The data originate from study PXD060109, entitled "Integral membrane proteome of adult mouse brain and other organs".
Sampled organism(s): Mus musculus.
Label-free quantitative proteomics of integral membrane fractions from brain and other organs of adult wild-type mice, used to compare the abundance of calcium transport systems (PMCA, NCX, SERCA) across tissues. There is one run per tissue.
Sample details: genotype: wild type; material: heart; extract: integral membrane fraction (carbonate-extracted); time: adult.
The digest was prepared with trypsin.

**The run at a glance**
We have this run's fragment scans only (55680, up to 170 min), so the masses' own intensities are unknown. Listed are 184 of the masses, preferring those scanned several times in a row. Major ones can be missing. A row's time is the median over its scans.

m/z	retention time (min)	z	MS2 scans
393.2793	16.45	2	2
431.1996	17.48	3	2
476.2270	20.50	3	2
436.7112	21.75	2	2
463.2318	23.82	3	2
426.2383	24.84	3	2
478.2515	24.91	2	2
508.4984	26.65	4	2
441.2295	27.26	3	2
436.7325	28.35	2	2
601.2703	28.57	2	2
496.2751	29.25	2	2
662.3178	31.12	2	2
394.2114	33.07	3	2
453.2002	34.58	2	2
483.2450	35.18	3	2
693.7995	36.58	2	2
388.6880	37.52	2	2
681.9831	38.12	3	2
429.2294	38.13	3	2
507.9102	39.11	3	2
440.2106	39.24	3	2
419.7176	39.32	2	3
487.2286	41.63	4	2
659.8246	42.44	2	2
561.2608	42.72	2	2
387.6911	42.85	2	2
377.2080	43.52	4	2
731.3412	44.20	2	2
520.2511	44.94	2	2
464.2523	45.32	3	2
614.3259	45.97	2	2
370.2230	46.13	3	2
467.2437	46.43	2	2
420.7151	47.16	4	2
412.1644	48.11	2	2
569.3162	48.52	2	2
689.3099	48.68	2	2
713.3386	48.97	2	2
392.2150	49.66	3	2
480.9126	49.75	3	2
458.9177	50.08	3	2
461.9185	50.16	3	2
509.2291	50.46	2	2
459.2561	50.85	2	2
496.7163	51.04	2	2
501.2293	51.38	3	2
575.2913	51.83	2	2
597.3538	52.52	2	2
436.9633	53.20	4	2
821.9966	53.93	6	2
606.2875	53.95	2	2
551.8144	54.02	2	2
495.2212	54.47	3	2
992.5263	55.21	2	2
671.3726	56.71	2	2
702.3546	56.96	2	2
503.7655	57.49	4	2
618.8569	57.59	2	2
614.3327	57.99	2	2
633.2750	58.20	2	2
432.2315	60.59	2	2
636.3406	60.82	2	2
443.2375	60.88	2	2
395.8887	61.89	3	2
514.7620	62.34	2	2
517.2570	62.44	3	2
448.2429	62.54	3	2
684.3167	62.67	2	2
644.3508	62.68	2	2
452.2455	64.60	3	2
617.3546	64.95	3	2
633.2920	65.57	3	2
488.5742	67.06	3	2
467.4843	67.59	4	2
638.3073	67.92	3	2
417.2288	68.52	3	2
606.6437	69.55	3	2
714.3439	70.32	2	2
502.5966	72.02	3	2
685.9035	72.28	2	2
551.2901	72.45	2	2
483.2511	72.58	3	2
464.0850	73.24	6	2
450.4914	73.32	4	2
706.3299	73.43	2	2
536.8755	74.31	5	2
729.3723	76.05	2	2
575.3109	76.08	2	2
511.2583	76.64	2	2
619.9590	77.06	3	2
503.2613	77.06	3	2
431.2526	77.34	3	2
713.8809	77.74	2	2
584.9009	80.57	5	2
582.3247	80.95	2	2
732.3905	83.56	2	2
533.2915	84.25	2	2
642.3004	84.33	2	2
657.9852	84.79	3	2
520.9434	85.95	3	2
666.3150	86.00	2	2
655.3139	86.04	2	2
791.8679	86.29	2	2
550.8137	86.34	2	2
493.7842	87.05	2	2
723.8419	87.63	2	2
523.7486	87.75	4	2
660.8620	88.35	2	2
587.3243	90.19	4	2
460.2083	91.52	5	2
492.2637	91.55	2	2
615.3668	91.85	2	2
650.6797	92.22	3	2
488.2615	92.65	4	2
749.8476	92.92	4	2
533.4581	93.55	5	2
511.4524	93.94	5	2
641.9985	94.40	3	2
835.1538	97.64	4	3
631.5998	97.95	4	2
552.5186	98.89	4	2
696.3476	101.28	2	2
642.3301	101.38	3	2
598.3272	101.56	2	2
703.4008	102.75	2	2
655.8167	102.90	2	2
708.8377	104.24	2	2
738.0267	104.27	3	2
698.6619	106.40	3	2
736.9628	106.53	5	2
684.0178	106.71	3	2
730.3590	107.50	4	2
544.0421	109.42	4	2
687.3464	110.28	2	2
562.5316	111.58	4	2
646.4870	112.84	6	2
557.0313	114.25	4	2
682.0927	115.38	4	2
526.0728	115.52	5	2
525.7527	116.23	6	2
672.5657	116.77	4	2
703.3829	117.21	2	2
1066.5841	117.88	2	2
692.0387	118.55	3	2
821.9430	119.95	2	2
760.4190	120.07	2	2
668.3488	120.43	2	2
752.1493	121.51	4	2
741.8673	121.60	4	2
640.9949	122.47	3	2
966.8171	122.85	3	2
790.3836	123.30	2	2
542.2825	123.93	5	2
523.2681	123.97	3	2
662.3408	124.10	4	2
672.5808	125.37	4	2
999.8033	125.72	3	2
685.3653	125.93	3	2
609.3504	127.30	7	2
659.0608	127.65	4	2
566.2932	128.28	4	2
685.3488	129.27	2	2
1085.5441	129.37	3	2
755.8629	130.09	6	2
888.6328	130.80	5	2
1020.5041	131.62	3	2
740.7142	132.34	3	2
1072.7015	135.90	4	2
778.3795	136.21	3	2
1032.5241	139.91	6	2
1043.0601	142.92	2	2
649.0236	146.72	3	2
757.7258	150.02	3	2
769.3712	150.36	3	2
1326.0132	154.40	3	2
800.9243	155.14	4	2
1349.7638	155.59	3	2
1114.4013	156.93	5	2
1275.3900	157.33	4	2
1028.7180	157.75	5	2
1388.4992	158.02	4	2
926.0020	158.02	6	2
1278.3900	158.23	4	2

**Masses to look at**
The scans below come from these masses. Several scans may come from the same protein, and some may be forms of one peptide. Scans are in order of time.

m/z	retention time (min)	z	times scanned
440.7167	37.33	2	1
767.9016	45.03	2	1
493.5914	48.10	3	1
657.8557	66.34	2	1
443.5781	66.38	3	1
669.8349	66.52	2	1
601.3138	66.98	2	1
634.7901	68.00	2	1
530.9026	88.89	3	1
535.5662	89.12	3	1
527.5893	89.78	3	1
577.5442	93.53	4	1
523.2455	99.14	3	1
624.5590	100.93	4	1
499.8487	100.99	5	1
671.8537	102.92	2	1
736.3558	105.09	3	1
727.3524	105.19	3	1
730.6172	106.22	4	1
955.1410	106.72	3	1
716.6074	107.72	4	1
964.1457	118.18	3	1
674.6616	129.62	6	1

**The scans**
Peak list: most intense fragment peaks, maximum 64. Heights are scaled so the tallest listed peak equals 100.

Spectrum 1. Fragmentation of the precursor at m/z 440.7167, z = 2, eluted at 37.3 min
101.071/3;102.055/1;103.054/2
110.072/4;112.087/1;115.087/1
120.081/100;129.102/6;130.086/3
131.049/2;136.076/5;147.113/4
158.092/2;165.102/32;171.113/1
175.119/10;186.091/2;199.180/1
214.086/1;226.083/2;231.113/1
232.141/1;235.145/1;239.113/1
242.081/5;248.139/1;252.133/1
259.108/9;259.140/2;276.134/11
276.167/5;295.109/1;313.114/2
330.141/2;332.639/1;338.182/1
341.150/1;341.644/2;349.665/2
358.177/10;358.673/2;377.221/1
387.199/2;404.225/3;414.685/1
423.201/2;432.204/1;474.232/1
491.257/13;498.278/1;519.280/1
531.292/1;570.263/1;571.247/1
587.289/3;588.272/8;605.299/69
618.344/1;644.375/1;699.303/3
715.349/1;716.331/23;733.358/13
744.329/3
Candidate sequences:
#1 FQNSQTR (99%)
Source protein: Cytochrome b-c1 complex subunit 2, mitochondrial (Uqcrc2, Q9DB77)
Fragment assignments:
120.08  immonium F
605.30  y5
716.33  y6-NH3
491.26  y4
733.36  y6
276.13  b2
175.12  y1
358.18  y6-H2O^2
259.11  b2-NH3
588.27  y5-NH3
276.17  y2
404.23  y3
587.29  y5-H2O
101.07  immonium Q
358.67  y6-NH3^2
158.09  y1-NH3
259.14  y2-NH3
387.20  y3-NH3
330.14  internal-QNS
715.35  y6-H2O
248.14  a2
432.20  p-NH3^2
112.09  immonium R-NH3
474.23  y4-NH3

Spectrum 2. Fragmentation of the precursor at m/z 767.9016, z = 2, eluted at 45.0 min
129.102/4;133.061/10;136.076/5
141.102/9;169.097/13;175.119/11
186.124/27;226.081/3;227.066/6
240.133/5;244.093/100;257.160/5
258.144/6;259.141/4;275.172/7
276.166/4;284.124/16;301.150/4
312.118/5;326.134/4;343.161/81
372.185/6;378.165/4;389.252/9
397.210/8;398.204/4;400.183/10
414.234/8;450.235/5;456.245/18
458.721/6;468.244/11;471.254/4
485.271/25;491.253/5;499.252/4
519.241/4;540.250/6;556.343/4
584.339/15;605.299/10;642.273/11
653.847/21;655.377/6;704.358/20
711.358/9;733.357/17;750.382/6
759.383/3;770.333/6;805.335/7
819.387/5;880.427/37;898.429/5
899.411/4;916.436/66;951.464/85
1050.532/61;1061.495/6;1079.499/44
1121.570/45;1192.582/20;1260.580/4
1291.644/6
Against scan 1, this peptide measures about 654.37 Da heavier. Shared peaks include scan 1's y1, y2, y4, y5 and y6.
Candidate sequences:
#1 IDK[Carbamidomethyl]AVAFQNSQTR (75%)
Source protein: Cytochrome b-c1 complex subunit 2, mitochondrial (Uqcrc2, Q9DB77), if the peptide is right
Fragment assignments:
951.46  y8
1050.53  y9
1121.57  y10
880.43  y7
485.27  b4
653.85  y11^2
733.36  y6
584.34  b5
175.12  y1
468.24  b4-NH3
605.30  y5
711.36  y12^2
414.23  b3
397.21  b3-NH3
655.38  b6
372.19  internal-DK[Carbamidomethyl]A
491.25  y4
556.34  a5
259.14  y2-NH3
276.17  y2
471.25  internal-DK[Carbamidomethyl]AV
759.38  p-NH3^2

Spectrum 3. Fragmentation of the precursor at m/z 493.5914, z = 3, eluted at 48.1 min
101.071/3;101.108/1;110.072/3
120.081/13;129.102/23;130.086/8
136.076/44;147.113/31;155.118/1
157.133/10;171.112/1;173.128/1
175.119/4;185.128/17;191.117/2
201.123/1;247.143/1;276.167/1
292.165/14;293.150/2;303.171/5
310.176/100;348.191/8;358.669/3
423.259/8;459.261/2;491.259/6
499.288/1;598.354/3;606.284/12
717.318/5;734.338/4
Against scan 1, the neutral mass is about 598.33 Da heavier. Shared peaks include scan 1's y1, y2 and y4.
Candidate sequences:
#1 IDKAVAFQN[Deamidated]SQTR (95%)
Source protein: Cytochrome b-c1 complex subunit 2, mitochondrial (Uqcrc2, Q9DB77)
Fragment assignments:
120.08  immonium F
606.28  y5
491.26  y4
717.32  y6-NH3
175.12  y1
734.34  y6
101.07  immonium Q
598.35  b6
358.67  y6-H2O^2
276.17  y2
101.11  immonium K
201.12  a2

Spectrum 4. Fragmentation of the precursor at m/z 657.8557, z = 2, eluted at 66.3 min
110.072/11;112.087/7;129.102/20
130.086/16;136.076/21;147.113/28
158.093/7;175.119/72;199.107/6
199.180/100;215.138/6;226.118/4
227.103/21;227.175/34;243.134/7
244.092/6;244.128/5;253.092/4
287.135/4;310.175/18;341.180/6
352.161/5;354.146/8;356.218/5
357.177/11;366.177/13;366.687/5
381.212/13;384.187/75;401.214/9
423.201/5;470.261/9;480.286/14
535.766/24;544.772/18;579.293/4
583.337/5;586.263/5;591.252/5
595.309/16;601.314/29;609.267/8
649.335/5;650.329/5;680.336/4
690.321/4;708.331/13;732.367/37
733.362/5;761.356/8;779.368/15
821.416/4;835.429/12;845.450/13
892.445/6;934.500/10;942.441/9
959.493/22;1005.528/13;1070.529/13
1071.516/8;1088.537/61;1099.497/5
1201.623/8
Candidate sequences:
#1 IIENLHDVAYK (99%)
Source protein: Cytochrome b-c1 complex subunit 2, mitochondrial (Uqcrc2, Q9DB77)
Fragment assignments:
199.18  a2
1088.54  y9
732.37  y6
227.18  b2
601.31  y10^2
147.11  y1
535.77  y9-H2O^2
959.49  y8
136.08  immonium Y
129.10  y1-H2O
544.77  y9^2
310.18  y2
595.31  y5
130.09  y1-NH3
480.29  y4
1070.53  y9-H2O
381.21  y3
1005.53  b9
366.18  internal-LHD
845.45  y7
835.43  b7
110.07  immonium H
357.18  internal-IEN
934.50  b8
470.26  b4
1201.62  y10
1071.52  y9-NH3
243.13  internal-IE
215.14  internal-IE-CO
244.09  internal-EN
423.20  internal-HDVA
352.16  internal-HDV
356.22  b3
366.69  y6^2
253.09  internal-HD

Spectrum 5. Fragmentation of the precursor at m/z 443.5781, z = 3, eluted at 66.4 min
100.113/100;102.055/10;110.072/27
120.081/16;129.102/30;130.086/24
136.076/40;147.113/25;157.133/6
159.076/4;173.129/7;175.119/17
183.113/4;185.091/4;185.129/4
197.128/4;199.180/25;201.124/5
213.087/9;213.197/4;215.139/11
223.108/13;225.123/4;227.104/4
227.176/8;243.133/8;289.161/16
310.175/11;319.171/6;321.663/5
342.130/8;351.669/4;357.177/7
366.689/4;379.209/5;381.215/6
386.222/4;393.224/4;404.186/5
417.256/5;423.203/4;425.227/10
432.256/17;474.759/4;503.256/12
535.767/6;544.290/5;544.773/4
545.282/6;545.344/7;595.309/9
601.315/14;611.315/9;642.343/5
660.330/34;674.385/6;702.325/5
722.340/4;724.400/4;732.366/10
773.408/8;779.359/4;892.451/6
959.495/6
Compared with scan 4, this peptide measures about 14.02 Da heavier. Shared peaks include that scan's b2, y1, y2, y3, y5, y6, y6^2 and y8.
Candidate sequences:
#1 IIE[Methyl]NLHDVAYK (75%)
Source protein: Cytochrome b-c1 complex subunit 2, mitochondrial (Uqcrc2, Q9DB77), if the peptide is right
Fragment assignments:
136.08  immonium Y
129.10  y1-H2O
110.07  immonium H
199.18  a2
147.11  y1
130.09  y1-NH3
310.18  y2
732.37  y6
425.23  b7^2
595.31  y5
227.18  b2
959.50  y8
381.22  y3
366.69  y6^2
474.76  b8^2

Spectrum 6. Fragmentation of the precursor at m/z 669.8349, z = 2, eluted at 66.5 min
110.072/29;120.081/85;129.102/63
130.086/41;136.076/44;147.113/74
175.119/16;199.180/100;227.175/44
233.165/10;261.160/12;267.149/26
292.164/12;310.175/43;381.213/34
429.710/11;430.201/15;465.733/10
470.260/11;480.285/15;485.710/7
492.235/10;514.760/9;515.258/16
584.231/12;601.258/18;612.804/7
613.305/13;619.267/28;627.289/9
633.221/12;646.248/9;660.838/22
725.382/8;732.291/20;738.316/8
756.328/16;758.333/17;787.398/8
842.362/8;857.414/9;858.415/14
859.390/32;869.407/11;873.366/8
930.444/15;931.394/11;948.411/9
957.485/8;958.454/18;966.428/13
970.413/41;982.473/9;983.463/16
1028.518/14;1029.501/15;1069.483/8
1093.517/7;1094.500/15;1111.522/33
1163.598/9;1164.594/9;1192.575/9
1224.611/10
Relative to scan 4, the neutral mass is about 23.96 Da heavier. Shared peaks include scan 4's b2, b4, y1, y2, y3 and y4. Shifted by that mass: scan 4's b7 to 859.39, b8 to 958.45, b9 to 1029.50, y5 to 619.27, y6 to 756.33.
Candidate sequences:
#1 IIENLHDVAYK with an aluminium ion in place of three protons (+23.958 Da) (unlocalised) (90%)
Source protein: Cytochrome b-c1 complex subunit 2, mitochondrial (Uqcrc2, Q9DB77)
Fragment assignments:
199.18  a2
147.11  y1
129.10  y1-H2O
136.08  immonium Y
227.18  b2
310.18  y2
130.09  y1-NH3
381.21  y3
859.39  b7
110.07  immonium H
619.27  y5
660.84  p-H2O^2
958.45  b8
601.26  y5-H2O
756.33  y6
983.46  y8
515.26  b9^2
480.29  y4
1029.50  b9
1094.50  y9-H2O
430.20  b7^2
613.31  y10^2
966.43  y8-NH3
292.16  y2-H2O
470.26  b4
869.41  y7
492.24  y8^2
1192.58  b10
842.36  b7-NH3
738.32  y6-H2O

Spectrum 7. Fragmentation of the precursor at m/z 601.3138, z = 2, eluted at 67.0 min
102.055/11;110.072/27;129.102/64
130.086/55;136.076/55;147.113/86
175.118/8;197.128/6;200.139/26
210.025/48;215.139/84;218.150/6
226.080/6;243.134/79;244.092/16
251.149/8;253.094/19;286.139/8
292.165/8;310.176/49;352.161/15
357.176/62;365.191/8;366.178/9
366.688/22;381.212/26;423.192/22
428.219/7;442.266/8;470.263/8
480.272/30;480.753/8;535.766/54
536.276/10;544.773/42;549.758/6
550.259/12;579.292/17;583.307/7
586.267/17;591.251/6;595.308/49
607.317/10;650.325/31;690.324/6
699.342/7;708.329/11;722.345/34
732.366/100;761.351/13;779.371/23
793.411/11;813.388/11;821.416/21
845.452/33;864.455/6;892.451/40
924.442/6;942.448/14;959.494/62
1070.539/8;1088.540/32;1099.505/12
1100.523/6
Relative to scan 4, the neutral mass is about 113.08 Da lighter. Shared peaks include that scan's y3, y5, y6, y6^2, y7, y8, y9 and y9^2. Moved by the same mass: that scan's b3 to 243.13 (b2 here), b4 to 357.18 (b3 here), b7 to 722.35 (b6 here), b8 to 821.42 (b7 here), b9 to 892.45 (b8 here).
Candidate sequences:
#1 IENLHDVAYK (99%)
Source protein: Cytochrome b-c1 complex subunit 2, mitochondrial (Uqcrc2, Q9DB77)
Fragment assignments:
732.37  y6
147.11  y1
215.14  a2
243.13  b2
129.10  y1-H2O
959.49  y8
357.18  b3
130.09  y1-NH3
136.08  immonium Y
535.77  y9-H2O^2
595.31  y5
310.18  y2
544.77  y9^2
892.45  b8
722.35  b6
845.45  y7
1088.54  y9
110.07  immonium H
381.21  y3
366.69  y6^2
821.42  b7
253.09  internal-HD
244.09  internal-EN
352.16  internal-HDV
102.06  immonium E
607.32  b5
366.18  internal-LHD
470.26  b4
442.27  a4
251.15  internal-LH
365.19  internal-NLH
292.17  y2-H2O
286.14  internal-DVA
226.08  internal-EN-H2O
864.46  a8

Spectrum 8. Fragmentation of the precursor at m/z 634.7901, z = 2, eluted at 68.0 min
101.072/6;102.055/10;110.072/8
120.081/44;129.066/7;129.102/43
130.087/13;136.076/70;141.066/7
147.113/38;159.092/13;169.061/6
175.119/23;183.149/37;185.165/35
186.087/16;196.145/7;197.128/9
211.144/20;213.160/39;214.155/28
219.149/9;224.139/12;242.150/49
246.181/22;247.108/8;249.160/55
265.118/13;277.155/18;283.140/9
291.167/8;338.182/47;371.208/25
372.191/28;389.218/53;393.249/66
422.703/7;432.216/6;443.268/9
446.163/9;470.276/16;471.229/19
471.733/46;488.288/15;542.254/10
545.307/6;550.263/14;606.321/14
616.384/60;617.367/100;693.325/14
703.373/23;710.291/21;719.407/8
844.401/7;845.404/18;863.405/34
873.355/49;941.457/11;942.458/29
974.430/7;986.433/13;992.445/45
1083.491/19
Candidate sequences:
#1 ANPLYC[Carbamidomethyl]PDYR (99%)
Source protein: Cytochrome b-c1 complex subunit 2, mitochondrial (Uqcrc2, Q9DB77)
Fragment assignments:
136.08  immonium Y
873.36  y6
338.18  y2
175.12  y1
710.29  y5
1083.49  y8
186.09  b2
550.26  y4
986.43  y7
542.25  y8^2
283.14  b3
169.06  b2-NH3

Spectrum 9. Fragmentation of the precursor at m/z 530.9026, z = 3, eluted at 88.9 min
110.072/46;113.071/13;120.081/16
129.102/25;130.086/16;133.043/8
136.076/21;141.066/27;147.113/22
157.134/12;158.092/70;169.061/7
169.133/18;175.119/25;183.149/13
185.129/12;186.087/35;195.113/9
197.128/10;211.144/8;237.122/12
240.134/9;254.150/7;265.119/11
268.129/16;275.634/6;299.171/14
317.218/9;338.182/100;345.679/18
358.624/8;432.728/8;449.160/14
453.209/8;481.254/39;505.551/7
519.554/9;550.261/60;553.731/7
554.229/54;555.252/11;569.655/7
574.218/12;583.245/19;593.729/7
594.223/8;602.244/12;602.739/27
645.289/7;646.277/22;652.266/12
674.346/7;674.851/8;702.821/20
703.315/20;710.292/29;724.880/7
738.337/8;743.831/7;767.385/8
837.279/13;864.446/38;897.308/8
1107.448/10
Candidate sequences: not identified

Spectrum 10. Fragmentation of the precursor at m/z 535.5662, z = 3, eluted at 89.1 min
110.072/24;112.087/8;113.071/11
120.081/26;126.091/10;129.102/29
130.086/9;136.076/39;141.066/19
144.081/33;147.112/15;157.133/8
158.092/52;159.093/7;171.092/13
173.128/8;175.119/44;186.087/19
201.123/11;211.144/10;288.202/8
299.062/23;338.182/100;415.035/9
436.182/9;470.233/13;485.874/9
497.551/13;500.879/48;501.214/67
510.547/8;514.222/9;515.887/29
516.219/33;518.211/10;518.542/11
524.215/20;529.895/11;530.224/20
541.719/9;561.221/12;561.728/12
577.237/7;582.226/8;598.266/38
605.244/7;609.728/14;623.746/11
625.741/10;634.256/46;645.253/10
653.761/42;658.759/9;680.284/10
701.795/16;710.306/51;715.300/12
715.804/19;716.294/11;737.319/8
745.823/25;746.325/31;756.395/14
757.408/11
Against scan 8, this peptide measures about 336.11 Da heavier. The peaks in common include that scan's y1 and y2. Shifted by that mass, divided by the ion's charge: scan 8's y8^2 to 710.31 (y11^2 here).
Candidate sequences:
#1 NALANPLYC[Carbamidomethyl]PDYR with a calcium ion in place of two protons (+37.947 Da) (unlocalised) (90%)
Source protein: Cytochrome b-c1 complex subunit 2, mitochondrial (Uqcrc2, Q9DB77)
Fragment assignments:
338.18  y2
158.09  a2
710.31  y11^2
175.12  y1
653.76  y10^2
136.08  immonium Y
746.33  y12^2 13C
745.82  y12^2
186.09  b2
701.80  y11-NH3^2
609.73  y9-NH3^2
497.55  y12^3
561.22  y8^2
529.90  p-NH3^3
645.25  y10-NH3^2
112.09  immonium R-NH3

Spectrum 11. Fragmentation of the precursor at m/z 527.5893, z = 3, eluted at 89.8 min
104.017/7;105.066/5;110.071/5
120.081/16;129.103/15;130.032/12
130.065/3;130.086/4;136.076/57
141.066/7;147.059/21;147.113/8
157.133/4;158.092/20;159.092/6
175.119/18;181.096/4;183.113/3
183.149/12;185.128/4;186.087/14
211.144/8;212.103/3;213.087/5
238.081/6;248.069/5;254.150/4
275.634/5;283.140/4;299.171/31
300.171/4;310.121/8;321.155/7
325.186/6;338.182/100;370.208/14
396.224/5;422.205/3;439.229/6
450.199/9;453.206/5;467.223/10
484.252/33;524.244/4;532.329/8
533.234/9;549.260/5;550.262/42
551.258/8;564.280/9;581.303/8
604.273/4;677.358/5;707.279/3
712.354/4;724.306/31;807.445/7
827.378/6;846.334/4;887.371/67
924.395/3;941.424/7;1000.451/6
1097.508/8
Against scan 10, this peptide measures about 23.93 Da lighter. Recurring here: scan 10's b2, y1 and y2. Moved by the same mass, divided by the ion's charge: that scan's y8^2 to 549.26.
Candidate sequences:
#1 NALANPLYC[Propionamide]PDYR (90%)
Source protein: Cytochrome b-c1 complex subunit 2, mitochondrial (Uqcrc2, Q9DB77)
Fragment assignments:
338.18  y2
887.37  y6
136.08  immonium Y
550.26  y4
484.25  b5
724.31  y5
299.17  b3
158.09  a2
175.12  y1
186.09  b2
370.21  b4
183.15  internal-PL-CO
467.22  b5-NH3
564.28  b6-NH3
533.23  y4-NH3
211.14  internal-PL
581.30  b6
1097.51  y8
321.16  y2-NH3
1000.45  y7
325.19  internal-NPL
677.36  b7-NH3
396.22  internal-LANP
213.09  internal-PD
453.21  y3
275.63  y4^2
549.26  y8^2
185.13  internal-AL
157.13  internal-AL-CO
283.14  internal-ANP
212.10  internal-NP
707.28  y5-NH3

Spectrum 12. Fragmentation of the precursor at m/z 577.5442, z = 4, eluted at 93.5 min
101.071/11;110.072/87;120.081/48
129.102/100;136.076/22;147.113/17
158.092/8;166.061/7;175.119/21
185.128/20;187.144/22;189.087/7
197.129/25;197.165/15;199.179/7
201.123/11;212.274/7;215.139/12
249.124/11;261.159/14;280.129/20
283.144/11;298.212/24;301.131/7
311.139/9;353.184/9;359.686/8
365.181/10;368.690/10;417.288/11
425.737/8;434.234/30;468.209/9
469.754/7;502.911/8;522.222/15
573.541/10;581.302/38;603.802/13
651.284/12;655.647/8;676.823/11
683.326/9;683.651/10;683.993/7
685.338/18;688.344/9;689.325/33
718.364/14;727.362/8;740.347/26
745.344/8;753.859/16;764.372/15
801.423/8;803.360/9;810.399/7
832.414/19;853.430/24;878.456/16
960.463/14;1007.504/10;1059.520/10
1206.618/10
Candidate sequences:
#1 KITSEELHYFVQNHFTSAR (99%)
Source protein: Cytochrome b-c1 complex subunit 2, mitochondrial (Uqcrc2, Q9DB77)
Fragment assignments:
110.07  immonium H
120.08  immonium F
581.30  y5
689.33  y17^3
434.23  y4
197.13  internal-IT-H2O
136.08  immonium Y
187.14  internal-IT-CO
175.12  y1
832.41  y7
685.34  y11^2
753.86  y12^2
960.46  y8
718.36  y6
603.80  y10^2
215.14  internal-IT
676.82  y11-NH3^2
101.07  immonium Q
249.12  internal-FT
283.14  internal-YF-CO
1206.62  y10
1059.52  y9
688.34  b6
311.14  internal-YF
359.69  y6^2
158.09  y1-NH3
655.65  y16^3
502.91  y12^3
801.42  b7
745.34  y12-NH3^2
810.40  y13^2
301.13  internal-HY
189.09  internal-TS
469.75  b8^2

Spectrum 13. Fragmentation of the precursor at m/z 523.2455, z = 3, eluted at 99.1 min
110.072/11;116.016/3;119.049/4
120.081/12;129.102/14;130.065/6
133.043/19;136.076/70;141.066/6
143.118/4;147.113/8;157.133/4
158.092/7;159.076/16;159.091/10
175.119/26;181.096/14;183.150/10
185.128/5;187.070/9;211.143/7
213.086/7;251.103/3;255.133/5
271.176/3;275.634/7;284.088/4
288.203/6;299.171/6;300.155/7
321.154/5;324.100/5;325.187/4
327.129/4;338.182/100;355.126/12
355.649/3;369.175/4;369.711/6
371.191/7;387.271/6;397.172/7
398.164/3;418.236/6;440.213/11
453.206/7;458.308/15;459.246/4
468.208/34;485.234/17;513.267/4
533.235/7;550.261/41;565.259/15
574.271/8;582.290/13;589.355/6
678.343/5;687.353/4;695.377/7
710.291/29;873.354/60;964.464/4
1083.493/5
Relative to scan 11, the neutral mass is about 13.03 Da lighter. Recurring here: that scan's y1, y2, y3, y4 and y4^2.
Candidate sequences:
#1 N[Deamidated]ALANPLYC[Carbamidomethyl]PDYR (98%)
Source protein: Cytochrome b-c1 complex subunit 2, mitochondrial (Uqcrc2, Q9DB77)
Fragment assignments:
338.18  y2
136.08  immonium Y
873.35  y6
550.26  y4
468.21  b5-NH3
710.29  y5
175.12  y1
133.04  immonium C(cam)
485.23  b5
159.08  a2
565.26  b6-NH3
582.29  b6
183.15  internal-PL-CO
187.07  b2
300.16  b3
371.19  b4
211.14  internal-PL
275.63  y4^2
453.21  y3
213.09  internal-PD
695.38  b7
533.24  y4-NH3
158.09  y1-NH3
299.17  internal-LAN
185.13  internal-AL
321.15  y2-NH3
678.34  b7-NH3
1083.49  y8
324.10  internal-YC[Carbamidomethyl]
325.19  internal-NPL
157.13  internal-AL-CO
355.65  y5^2

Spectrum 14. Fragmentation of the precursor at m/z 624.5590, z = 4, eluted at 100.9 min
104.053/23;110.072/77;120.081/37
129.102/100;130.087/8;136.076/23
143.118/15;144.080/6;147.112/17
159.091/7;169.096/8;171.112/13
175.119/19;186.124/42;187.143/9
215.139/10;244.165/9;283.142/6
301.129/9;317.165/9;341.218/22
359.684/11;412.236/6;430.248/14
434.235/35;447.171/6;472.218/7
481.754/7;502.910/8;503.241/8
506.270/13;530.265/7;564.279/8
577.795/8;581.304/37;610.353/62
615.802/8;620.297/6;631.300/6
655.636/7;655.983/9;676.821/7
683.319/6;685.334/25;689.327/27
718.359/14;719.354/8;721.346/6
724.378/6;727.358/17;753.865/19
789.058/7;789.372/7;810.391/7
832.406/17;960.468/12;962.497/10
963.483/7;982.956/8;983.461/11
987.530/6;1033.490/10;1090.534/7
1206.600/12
Relative to scan 12, this peptide measures about 188.06 Da heavier. Shared peaks include scan 12's y7, y8, y10, y11^2, y12^2, y12^3, y16^3 and y17^3.
Candidate sequences:
#1 MGKITSEELHYFVQNHFTSAR (99%)
Source protein: Cytochrome b-c1 complex subunit 2, mitochondrial (Uqcrc2, Q9DB77)
Fragment assignments:
110.07  immonium H
186.12  internal-GK
120.08  immonium F
581.30  y5
434.24  y4
689.33  y17^3
685.33  y11^2
136.08  immonium Y
104.05  immonium M
175.12  y1
753.87  y12^2
832.41  y7
718.36  y6
430.25  b4
960.47  y8
1206.60  y10
983.46  y16^2 13C
359.68  y6^2
215.14  internal-IT
1033.49  y17^2
317.17  b3
301.13  internal-HY
187.14  internal-IT-CO
503.24  y12^3 13C
564.28  y5-NH3
982.96  y16^2
502.91  y12^3
472.22  y8-NH3^2
530.27  y9^2
655.64  y16^3
676.82  y11-NH3^2
412.24  b4-H2O
447.17  internal-TSEE
620.30  p-NH3^4

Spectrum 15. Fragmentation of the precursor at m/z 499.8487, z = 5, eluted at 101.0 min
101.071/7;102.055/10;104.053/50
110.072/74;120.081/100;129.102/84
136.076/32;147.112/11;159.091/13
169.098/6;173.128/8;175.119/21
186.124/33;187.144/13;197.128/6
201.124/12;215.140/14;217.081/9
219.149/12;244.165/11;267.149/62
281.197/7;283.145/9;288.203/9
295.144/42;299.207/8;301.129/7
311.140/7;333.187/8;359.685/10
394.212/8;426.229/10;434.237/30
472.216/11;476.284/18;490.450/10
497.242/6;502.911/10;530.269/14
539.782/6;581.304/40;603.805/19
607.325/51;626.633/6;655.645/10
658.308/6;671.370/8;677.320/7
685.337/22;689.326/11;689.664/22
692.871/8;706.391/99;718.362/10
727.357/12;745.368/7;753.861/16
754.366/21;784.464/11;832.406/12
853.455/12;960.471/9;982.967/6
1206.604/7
The same neutral mass as scan 14, at another charge and at about the same time. Shared peaks include scan 14's y9^2, y10, y11^2, y12^2, y12^3, y16^2, y16^3 and y17^3.
Candidate sequences:
#1 MGKITSEELHYFVQNHFTSAR (99%)
Source protein: Cytochrome b-c1 complex subunit 2, mitochondrial (Uqcrc2, Q9DB77)
Fragment assignments:
120.08  immonium F
110.07  immonium H
104.05  immonium M
581.30  y5
186.12  internal-GK
136.08  immonium Y
434.24  y4
685.34  y11^2
689.66  y17^3 13C
175.12  y1
754.37  y12^2 13C
603.81  y10^2
753.86  y12^2
215.14  internal-IT
530.27  y9^2
187.14  internal-IT-CO
832.41  y7
689.33  y17^3
359.69  y6^2
502.91  y12^3
718.36  y6
655.65  y16^3
102.06  immonium E
217.08  internal-SE
283.15  internal-YF-CO
960.47  y8
299.21  internal-GKI
333.19  y3
101.07  immonium Q
301.13  internal-HY
1206.60  y10
311.14  internal-YF
982.97  y16^2
197.13  internal-IT-H2O
626.63  y15^3
Probably co-isolated: FFVMTSLR (2+), giving y2 288.20, b2 295.14, b3 394.21, y4 476.28, y5 607.33, y6 706.39, y7 853.46

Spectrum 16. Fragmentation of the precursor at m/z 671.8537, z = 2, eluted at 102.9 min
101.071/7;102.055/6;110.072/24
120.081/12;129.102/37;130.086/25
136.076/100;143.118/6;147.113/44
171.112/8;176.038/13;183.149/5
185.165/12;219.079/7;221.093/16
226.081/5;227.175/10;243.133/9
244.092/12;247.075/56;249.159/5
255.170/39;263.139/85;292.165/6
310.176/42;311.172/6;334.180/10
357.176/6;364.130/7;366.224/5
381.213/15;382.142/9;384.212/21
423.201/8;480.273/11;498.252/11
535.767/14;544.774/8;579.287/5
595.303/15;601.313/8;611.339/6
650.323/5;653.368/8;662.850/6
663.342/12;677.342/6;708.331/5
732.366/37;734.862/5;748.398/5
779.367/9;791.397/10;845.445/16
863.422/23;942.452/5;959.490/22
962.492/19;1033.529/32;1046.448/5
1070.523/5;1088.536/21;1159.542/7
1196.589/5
Against scan 4, this peptide measures about 28.00 Da heavier. Recurring here: that scan's y3, y5, y6, y7, y8, y9, y9^2 and y10^2. Moved by the same mass: scan 4's b2 to 255.17, b3 to 384.21, b4 to 498.25, b7 to 863.42, b8 to 962.49.
Candidate sequences:
#1 [Formyl]-IIENLHDVAYK (85%)
Source protein: Cytochrome b-c1 complex subunit 2, mitochondrial (Uqcrc2, Q9DB77)
Fragment assignments:
136.08  immonium Y
147.11  y1
310.18  y2
255.17  b2
732.37  y6
129.10  y1-H2O
1033.53  b9
130.09  y1-NH3
110.07  immonium H
863.42  b7
959.49  y8
1088.54  y9
384.21  b3
962.49  b8
845.45  y7
595.30  y5
381.21  y3
535.77  y9-H2O^2
663.34  p-NH3^2
244.09  internal-EN
498.25  b4
227.18  a2
243.13  internal-IE
544.77  y9^2
171.11  internal-VA
601.31  y10^2
423.20  internal-HDVA
102.06  immonium E
143.12  internal-VA-CO
611.34  b5
357.18  internal-IEN
662.85  p-H2O^2
292.17  y2-H2O
1070.52  y9-H2O
226.08  internal-EN-H2O
1196.59  b10
748.40  b6

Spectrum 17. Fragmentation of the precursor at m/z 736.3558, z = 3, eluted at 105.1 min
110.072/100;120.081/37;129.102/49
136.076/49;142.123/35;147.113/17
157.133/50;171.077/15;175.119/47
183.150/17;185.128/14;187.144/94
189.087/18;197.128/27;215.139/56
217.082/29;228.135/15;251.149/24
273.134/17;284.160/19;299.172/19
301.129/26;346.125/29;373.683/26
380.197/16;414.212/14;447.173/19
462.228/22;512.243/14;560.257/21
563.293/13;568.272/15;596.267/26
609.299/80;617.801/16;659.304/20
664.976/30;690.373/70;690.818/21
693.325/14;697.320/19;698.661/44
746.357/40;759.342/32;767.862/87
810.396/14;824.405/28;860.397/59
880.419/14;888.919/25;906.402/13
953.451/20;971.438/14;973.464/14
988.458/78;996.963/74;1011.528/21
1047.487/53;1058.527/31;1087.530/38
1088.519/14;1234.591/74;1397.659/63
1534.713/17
Candidate sequences:
#1 ITSEELHYFVQNHFTS[Formyl]AR (55%)
#2 ITSEELHYFVQNHFT[Formyl]SAR (30%)
The site of the modification is ambiguous.
Source protein: Cytochrome b-c1 complex subunit 2, mitochondrial (Uqcrc2, Q9DB77)
Fragment assignments under the best match:
110.07  immonium H
187.14  a2
767.86  y12^2
609.30  y5
988.46  y8
1234.59  y10
996.96  y16^2
1397.66  y11
860.40  y7
215.14  b2
1047.49  y17^2
136.08  immonium Y
175.12  y1
698.66  y17^3
746.36  y6
1087.53  y9
120.08  immonium F
759.34  y12-NH3^2
664.98  y16^3
346.13  internal-SEE
217.08  internal-SE
824.41  y13^2
197.13  b2-H2O
301.13  internal-HY
373.68  y6^2
888.92  y14^2
251.15  internal-LH
462.23  y4
690.82  y11-NH3^2
560.26  b5
953.45  y15^2
447.17  internal-TSEE
284.16  b3-H2O
189.09  internal-TS
273.13  internal-HY-CO
1534.71  y12
617.80  y10^2
228.14  internal-VQ
171.08  internal-TS-H2O
414.21  internal-LHY
971.44  y8-NH3
880.42  y14-NH3^2
973.46  b8
810.40  b7

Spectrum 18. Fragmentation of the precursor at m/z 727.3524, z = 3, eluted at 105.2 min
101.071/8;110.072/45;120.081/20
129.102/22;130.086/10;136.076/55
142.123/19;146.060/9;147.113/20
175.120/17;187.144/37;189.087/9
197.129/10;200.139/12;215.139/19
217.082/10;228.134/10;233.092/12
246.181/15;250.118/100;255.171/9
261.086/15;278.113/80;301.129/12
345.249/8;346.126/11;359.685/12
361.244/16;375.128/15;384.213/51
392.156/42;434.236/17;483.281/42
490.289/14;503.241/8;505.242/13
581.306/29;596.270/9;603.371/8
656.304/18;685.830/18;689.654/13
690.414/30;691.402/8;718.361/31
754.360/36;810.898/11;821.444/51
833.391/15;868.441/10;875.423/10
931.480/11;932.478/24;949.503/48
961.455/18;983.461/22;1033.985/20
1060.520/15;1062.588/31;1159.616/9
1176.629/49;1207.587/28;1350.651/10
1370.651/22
Relative to scan 12, this peptide measures about 127.11 Da lighter. Shared peaks include scan 12's y1, y4, y5, y6 and y6^2.
Candidate sequences:
#1 ITSEELHYFVQN[Deamidated]HFTSAR (98%)
Source protein: Cytochrome b-c1 complex subunit 2, mitochondrial (Uqcrc2, Q9DB77)
Fragment assignments:
136.08  immonium Y
110.07  immonium H
187.14  a2
754.36  y12^2
718.36  y6
581.31  y5
1207.59  y10
983.46  y16^2
1370.65  y11
120.08  immonium F
1033.99  y17^2
215.14  b2
961.46  y8
685.83  y11^2
434.24  y4
175.12  y1
1060.52  y9
833.39  y7
359.69  y6^2
810.90  y13^2
346.13  internal-SEE
875.42  y14^2
197.13  b2-H2O
101.07  immonium Q

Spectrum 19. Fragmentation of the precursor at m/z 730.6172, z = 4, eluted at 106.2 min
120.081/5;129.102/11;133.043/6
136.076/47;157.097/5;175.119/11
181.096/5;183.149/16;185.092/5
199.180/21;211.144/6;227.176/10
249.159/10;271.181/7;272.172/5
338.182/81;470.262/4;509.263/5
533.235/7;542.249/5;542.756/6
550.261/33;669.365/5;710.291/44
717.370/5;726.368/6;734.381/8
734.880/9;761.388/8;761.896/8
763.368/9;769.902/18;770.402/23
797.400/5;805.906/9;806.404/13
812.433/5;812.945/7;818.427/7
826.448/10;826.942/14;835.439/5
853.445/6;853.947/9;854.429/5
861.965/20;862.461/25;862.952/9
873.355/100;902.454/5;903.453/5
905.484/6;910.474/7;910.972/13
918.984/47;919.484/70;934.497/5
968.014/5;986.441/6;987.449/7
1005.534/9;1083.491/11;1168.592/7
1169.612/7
Compared with scan 4, the neutral mass is about 1604.74 Da heavier. Recurring here: scan 4's b2, b4, b8 and b9.
Candidate sequences:
#1 IIENLHDVAYK[Carbamidomethyl]NALANPLYC[Carbamidomethyl]PDYR (70%)
Source protein: Cytochrome b-c1 complex subunit 2, mitochondrial (Uqcrc2, Q9DB77), if the peptide is right
Fragment assignments:
873.36  y6
338.18  y2
919.48  b16^2 13C
918.98  b16^2
136.08  immonium Y
710.29  y5
550.26  y4
862.46  b15^2 13C
770.40  b13^2 13C
199.18  a2
861.97  b15^2
769.90  b13^2
183.15  internal-PL-CO
826.94  b14^2 13C
910.97  b16-NH3^2 13C
1083.49  y8
175.12  y1
826.45  b14^2
227.18  b2
1005.53  b9
853.95  b15-NH3^2 13C
734.88  b12^2 13C
761.90  b13-NH3^2 13C
734.38  b12^2
761.39  b13-NH3^2
910.47  b16-NH3^2
1168.59  b10
987.45  y7 13C
533.24  y4-NH3
211.14  internal-PL
133.04  immonium C(cam)
853.45  b15-NH3^2
986.44  y7
542.76  y8^2 13C
542.25  y8^2
934.50  b8
470.26  b4

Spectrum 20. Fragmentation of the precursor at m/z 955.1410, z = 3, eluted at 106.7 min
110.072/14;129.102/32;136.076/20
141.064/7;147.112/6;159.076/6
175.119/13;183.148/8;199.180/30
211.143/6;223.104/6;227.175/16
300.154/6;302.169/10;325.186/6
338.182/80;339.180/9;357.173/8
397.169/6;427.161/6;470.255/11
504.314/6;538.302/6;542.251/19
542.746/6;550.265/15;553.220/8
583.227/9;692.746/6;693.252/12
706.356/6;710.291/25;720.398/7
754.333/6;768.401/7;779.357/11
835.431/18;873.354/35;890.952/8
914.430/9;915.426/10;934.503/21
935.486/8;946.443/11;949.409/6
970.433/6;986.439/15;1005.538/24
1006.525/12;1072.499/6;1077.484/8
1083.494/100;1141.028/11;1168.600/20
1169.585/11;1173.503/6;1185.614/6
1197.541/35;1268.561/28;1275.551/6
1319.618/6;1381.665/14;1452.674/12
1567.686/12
Relative to scan 13, the neutral mass is about 1295.69 Da heavier. Shared peaks include scan 13's y1, y2, y4, y5, y6 and y8.
Candidate sequences:
#1 IIENLHDVAYKN[Deamidated]ALANPLYC[Carbamidomethyl]PDYR (80%)
Source protein: Cytochrome b-c1 complex subunit 2, mitochondrial (Uqcrc2, Q9DB77), if the peptide is right
Fragment assignments:
1083.49  y8
338.18  y2
1197.54  y9
873.35  y6
199.18  a2
1268.56  y10
710.29  y5
1005.54  b9
934.50  b8
1168.60  b10
136.08  immonium Y
542.25  y8^2
835.43  b7
227.18  b2
986.44  y7
550.27  y4
110.07  immonium H
1381.67  y11
175.12  y1
1452.67  y12
1141.03  y19^2
470.26  b4
357.17  internal-IEN
183.15  internal-PL-CO
890.95  b16^2
720.40  b6
1072.50  y18^2
706.36  b12^2
300.15  internal-N[Deamidated]AL
211.14  internal-PL
325.19  internal-NPL

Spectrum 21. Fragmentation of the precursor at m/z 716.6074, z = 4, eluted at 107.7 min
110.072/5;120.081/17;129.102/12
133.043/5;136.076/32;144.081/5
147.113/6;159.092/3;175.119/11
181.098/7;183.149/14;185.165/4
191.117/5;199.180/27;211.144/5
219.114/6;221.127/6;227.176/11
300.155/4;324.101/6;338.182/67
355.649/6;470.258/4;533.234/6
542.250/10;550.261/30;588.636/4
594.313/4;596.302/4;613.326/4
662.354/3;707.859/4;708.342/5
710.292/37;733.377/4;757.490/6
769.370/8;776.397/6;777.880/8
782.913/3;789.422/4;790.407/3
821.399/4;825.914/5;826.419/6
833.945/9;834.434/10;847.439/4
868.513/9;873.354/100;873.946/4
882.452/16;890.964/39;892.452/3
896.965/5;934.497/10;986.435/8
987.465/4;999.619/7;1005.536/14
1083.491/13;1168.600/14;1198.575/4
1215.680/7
Relative to scan 13, the neutral mass is about 1295.69 Da heavier. Shared peaks include that scan's y1, y2, y4, y5, y5^2, y6 and y8.
Candidate sequences:
#1 IIENLHDVAYKN[Deamidated]ALANPLYC[Carbamidomethyl]PDYR (85%)
#2 IIENLHDVAYKNALAN[Deamidated]PLYC[Carbamidomethyl]PDYR (5%)
The site of the modification is ambiguous.
Source protein: Cytochrome b-c1 complex subunit 2, mitochondrial (Uqcrc2, Q9DB77)
Fragment assignments under the best match:
873.35  y6
338.18  y2
890.96  b16^2
710.29  y5
136.08  immonium Y
550.26  y4
199.18  a2
882.45  b16-NH3^2
183.15  internal-PL-CO
1005.54  b9
1168.60  b10
1083.49  y8
227.18  b2
175.12  y1
934.50  b8
542.25  y8^2
833.95  b15^2
986.44  y7
324.10  internal-YC[Carbamidomethyl]
533.23  y4-NH3
355.65  y5^2
110.07  immonium H
211.14  internal-PL
133.04  immonium C(cam)
470.26  b4
594.31  b16^3
300.16  internal-N[Deamidated]AL
789.42  b14-H2O^2

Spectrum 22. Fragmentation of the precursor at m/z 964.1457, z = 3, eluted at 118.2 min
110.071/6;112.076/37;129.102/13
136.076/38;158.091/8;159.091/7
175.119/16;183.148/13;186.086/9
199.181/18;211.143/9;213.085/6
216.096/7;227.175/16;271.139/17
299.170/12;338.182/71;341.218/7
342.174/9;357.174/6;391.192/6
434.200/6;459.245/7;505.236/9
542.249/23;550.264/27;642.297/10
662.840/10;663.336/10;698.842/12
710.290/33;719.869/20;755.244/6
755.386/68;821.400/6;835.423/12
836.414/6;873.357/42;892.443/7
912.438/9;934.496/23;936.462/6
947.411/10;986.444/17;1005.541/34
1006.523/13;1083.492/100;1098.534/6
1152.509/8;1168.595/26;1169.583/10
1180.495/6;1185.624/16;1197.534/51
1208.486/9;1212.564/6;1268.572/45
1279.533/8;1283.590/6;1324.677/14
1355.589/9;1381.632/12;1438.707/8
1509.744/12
Relative to scan 21, the neutral mass is about 27.01 Da heavier. Recurring here: scan 21's y1, y2, y4, y5, y6, y7, y8 and y8^2.
Candidate sequences:
#1 IIENLHDVAYK[Formyl]NALANPLYC[Carbamidomethyl]PDYR (90%)
Source protein: Cytochrome b-c1 complex subunit 2, mitochondrial (Uqcrc2, Q9DB77)
Fragment assignments:
1083.49  y8
338.18  y2
755.39  b13^2
1197.53  y9
1268.57  y10
873.36  y6
136.08  immonium Y
1005.54  b9
710.29  y5
550.26  y4
1168.60  b10
542.25  y8^2
934.50  b8
719.87  b12^2
199.18  a2
271.14  internal-K[Formyl]N
986.44  y7
227.18  b2
175.12  y1
1324.68  b11
183.15  internal-PL-CO
835.42  b7
299.17  internal-NAL
663.34  b11^2 13C
662.84  b11^2
186.09  internal-NA
211.14  internal-PL
505.24  internal-AYK[Formyl]N
342.17  internal-K[Formyl]NA
158.09  y1-NH3
213.09  internal-PD
434.20  internal-YK[Formyl]N
110.07  immonium H
357.17  internal-IEN
1180.50  y9-NH3

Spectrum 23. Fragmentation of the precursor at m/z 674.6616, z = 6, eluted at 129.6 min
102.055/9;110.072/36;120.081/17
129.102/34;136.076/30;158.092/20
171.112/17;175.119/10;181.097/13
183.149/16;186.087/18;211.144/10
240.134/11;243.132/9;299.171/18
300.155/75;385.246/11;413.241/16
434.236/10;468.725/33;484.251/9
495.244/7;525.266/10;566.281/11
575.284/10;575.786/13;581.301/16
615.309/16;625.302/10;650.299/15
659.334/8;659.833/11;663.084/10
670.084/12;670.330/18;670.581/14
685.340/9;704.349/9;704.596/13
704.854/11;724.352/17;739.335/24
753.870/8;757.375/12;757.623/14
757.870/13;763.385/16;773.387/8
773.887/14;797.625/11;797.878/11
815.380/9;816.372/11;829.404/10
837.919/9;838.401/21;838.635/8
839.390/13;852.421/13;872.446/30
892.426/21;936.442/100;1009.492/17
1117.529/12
Against scan 15, the neutral mass is about 1547.72 Da heavier. Shared peaks include that scan's y1, y4, y11^2 and y12^2.
Candidate sequences:
#1 NALANPLYC[Carbamidomethyl]PDYRMGKITSEELHYFVQNHFTSAR (90%)
Source protein: Cytochrome b-c1 complex subunit 2, mitochondrial (Uqcrc2, Q9DB77)
Fragment assignments:
110.07  immonium H
136.08  immonium Y
158.09  a2
299.17  b3
186.09  b2
1009.49  y25^3
120.08  immonium F
581.30  b6
175.12  y1
434.24  y4
102.06  immonium E
685.34  y11^2
484.25  b5
815.38  y7-NH3
753.87  y12^2

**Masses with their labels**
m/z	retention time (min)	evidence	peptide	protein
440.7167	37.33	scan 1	FQNSQTR	Uqcrc2
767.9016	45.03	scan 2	IDK[Carbamidomethyl]AVAFQNSQTR (uncertain)	Uqcrc2, if the peptide is right
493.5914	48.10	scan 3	IDKAVAFQN[Deamidated]SQTR	Uqcrc2
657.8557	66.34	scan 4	IIENLHDVAYK	Uqcrc2
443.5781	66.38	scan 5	IIE[Methyl]NLHDVAYK (uncertain)	Uqcrc2, if the peptide is right
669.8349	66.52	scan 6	IIENLHDVAYK, carrying an aluminium ion in place of three protons (+23.958 Da) at an undetermined site	Uqcrc2
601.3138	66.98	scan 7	IENLHDVAYK	Uqcrc2
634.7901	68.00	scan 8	ANPLYC[Carbamidomethyl]PDYR	Uqcrc2
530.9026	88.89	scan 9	not assigned	-
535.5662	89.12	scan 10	NALANPLYC[Carbamidomethyl]PDYR + a calcium ion in place of two protons (+37.947 Da) (site open)	Uqcrc2
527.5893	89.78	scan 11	NALANPLYC[Propionamide]PDYR	Uqcrc2
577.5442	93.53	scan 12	KITSEELHYFVQNHFTSAR	Uqcrc2
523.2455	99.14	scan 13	N[Deamidated]ALANPLYC[Carbamidomethyl]PDYR	Uqcrc2
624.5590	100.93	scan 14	MGKITSEELHYFVQNHFTSAR	Uqcrc2
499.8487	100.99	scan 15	MGKITSEELHYFVQNHFTSAR	Uqcrc2
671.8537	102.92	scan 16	[Formyl]-IIENLHDVAYK	Uqcrc2
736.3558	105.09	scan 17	ITSEELHYFVQNHFTS[Formyl]AR (site uncertain)	Uqcrc2
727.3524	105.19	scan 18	ITSEELHYFVQN[Deamidated]HFTSAR	Uqcrc2
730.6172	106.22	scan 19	IIENLHDVAYK[Carbamidomethyl]NALANPLYC[Carbamidomethyl]PDYR (uncertain)	Uqcrc2, if the peptide is right
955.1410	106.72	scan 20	IIENLHDVAYKN[Deamidated]ALANPLYC[Carbamidomethyl]PDYR (uncertain)	Uqcrc2, if the peptide is right
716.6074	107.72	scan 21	IIENLHDVAYKN[Deamidated]ALANPLYC[Carbamidomethyl]PDYR (site uncertain)	Uqcrc2
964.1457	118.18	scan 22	IIENLHDVAYK[Formyl]NALANPLYC[Carbamidomethyl]PDYR	Uqcrc2
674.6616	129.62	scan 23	NALANPLYC[Carbamidomethyl]PDYRMGKITSEELHYFVQNHFTSAR	Uqcrc2

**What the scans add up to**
- Scans 1, 3, 4, 6, 7, 8, 10, 11, 12, 13, 14, 15, 16, 17, 18, 21, 22 and 23: 11 peptides of Cytochrome b-c1 complex subunit 2, mitochondrial (Uqcrc2, Q9DB77). These scans cover residues 160-217 of its 453 residues. Scans 2, 5, 19 and 20 may belong here too.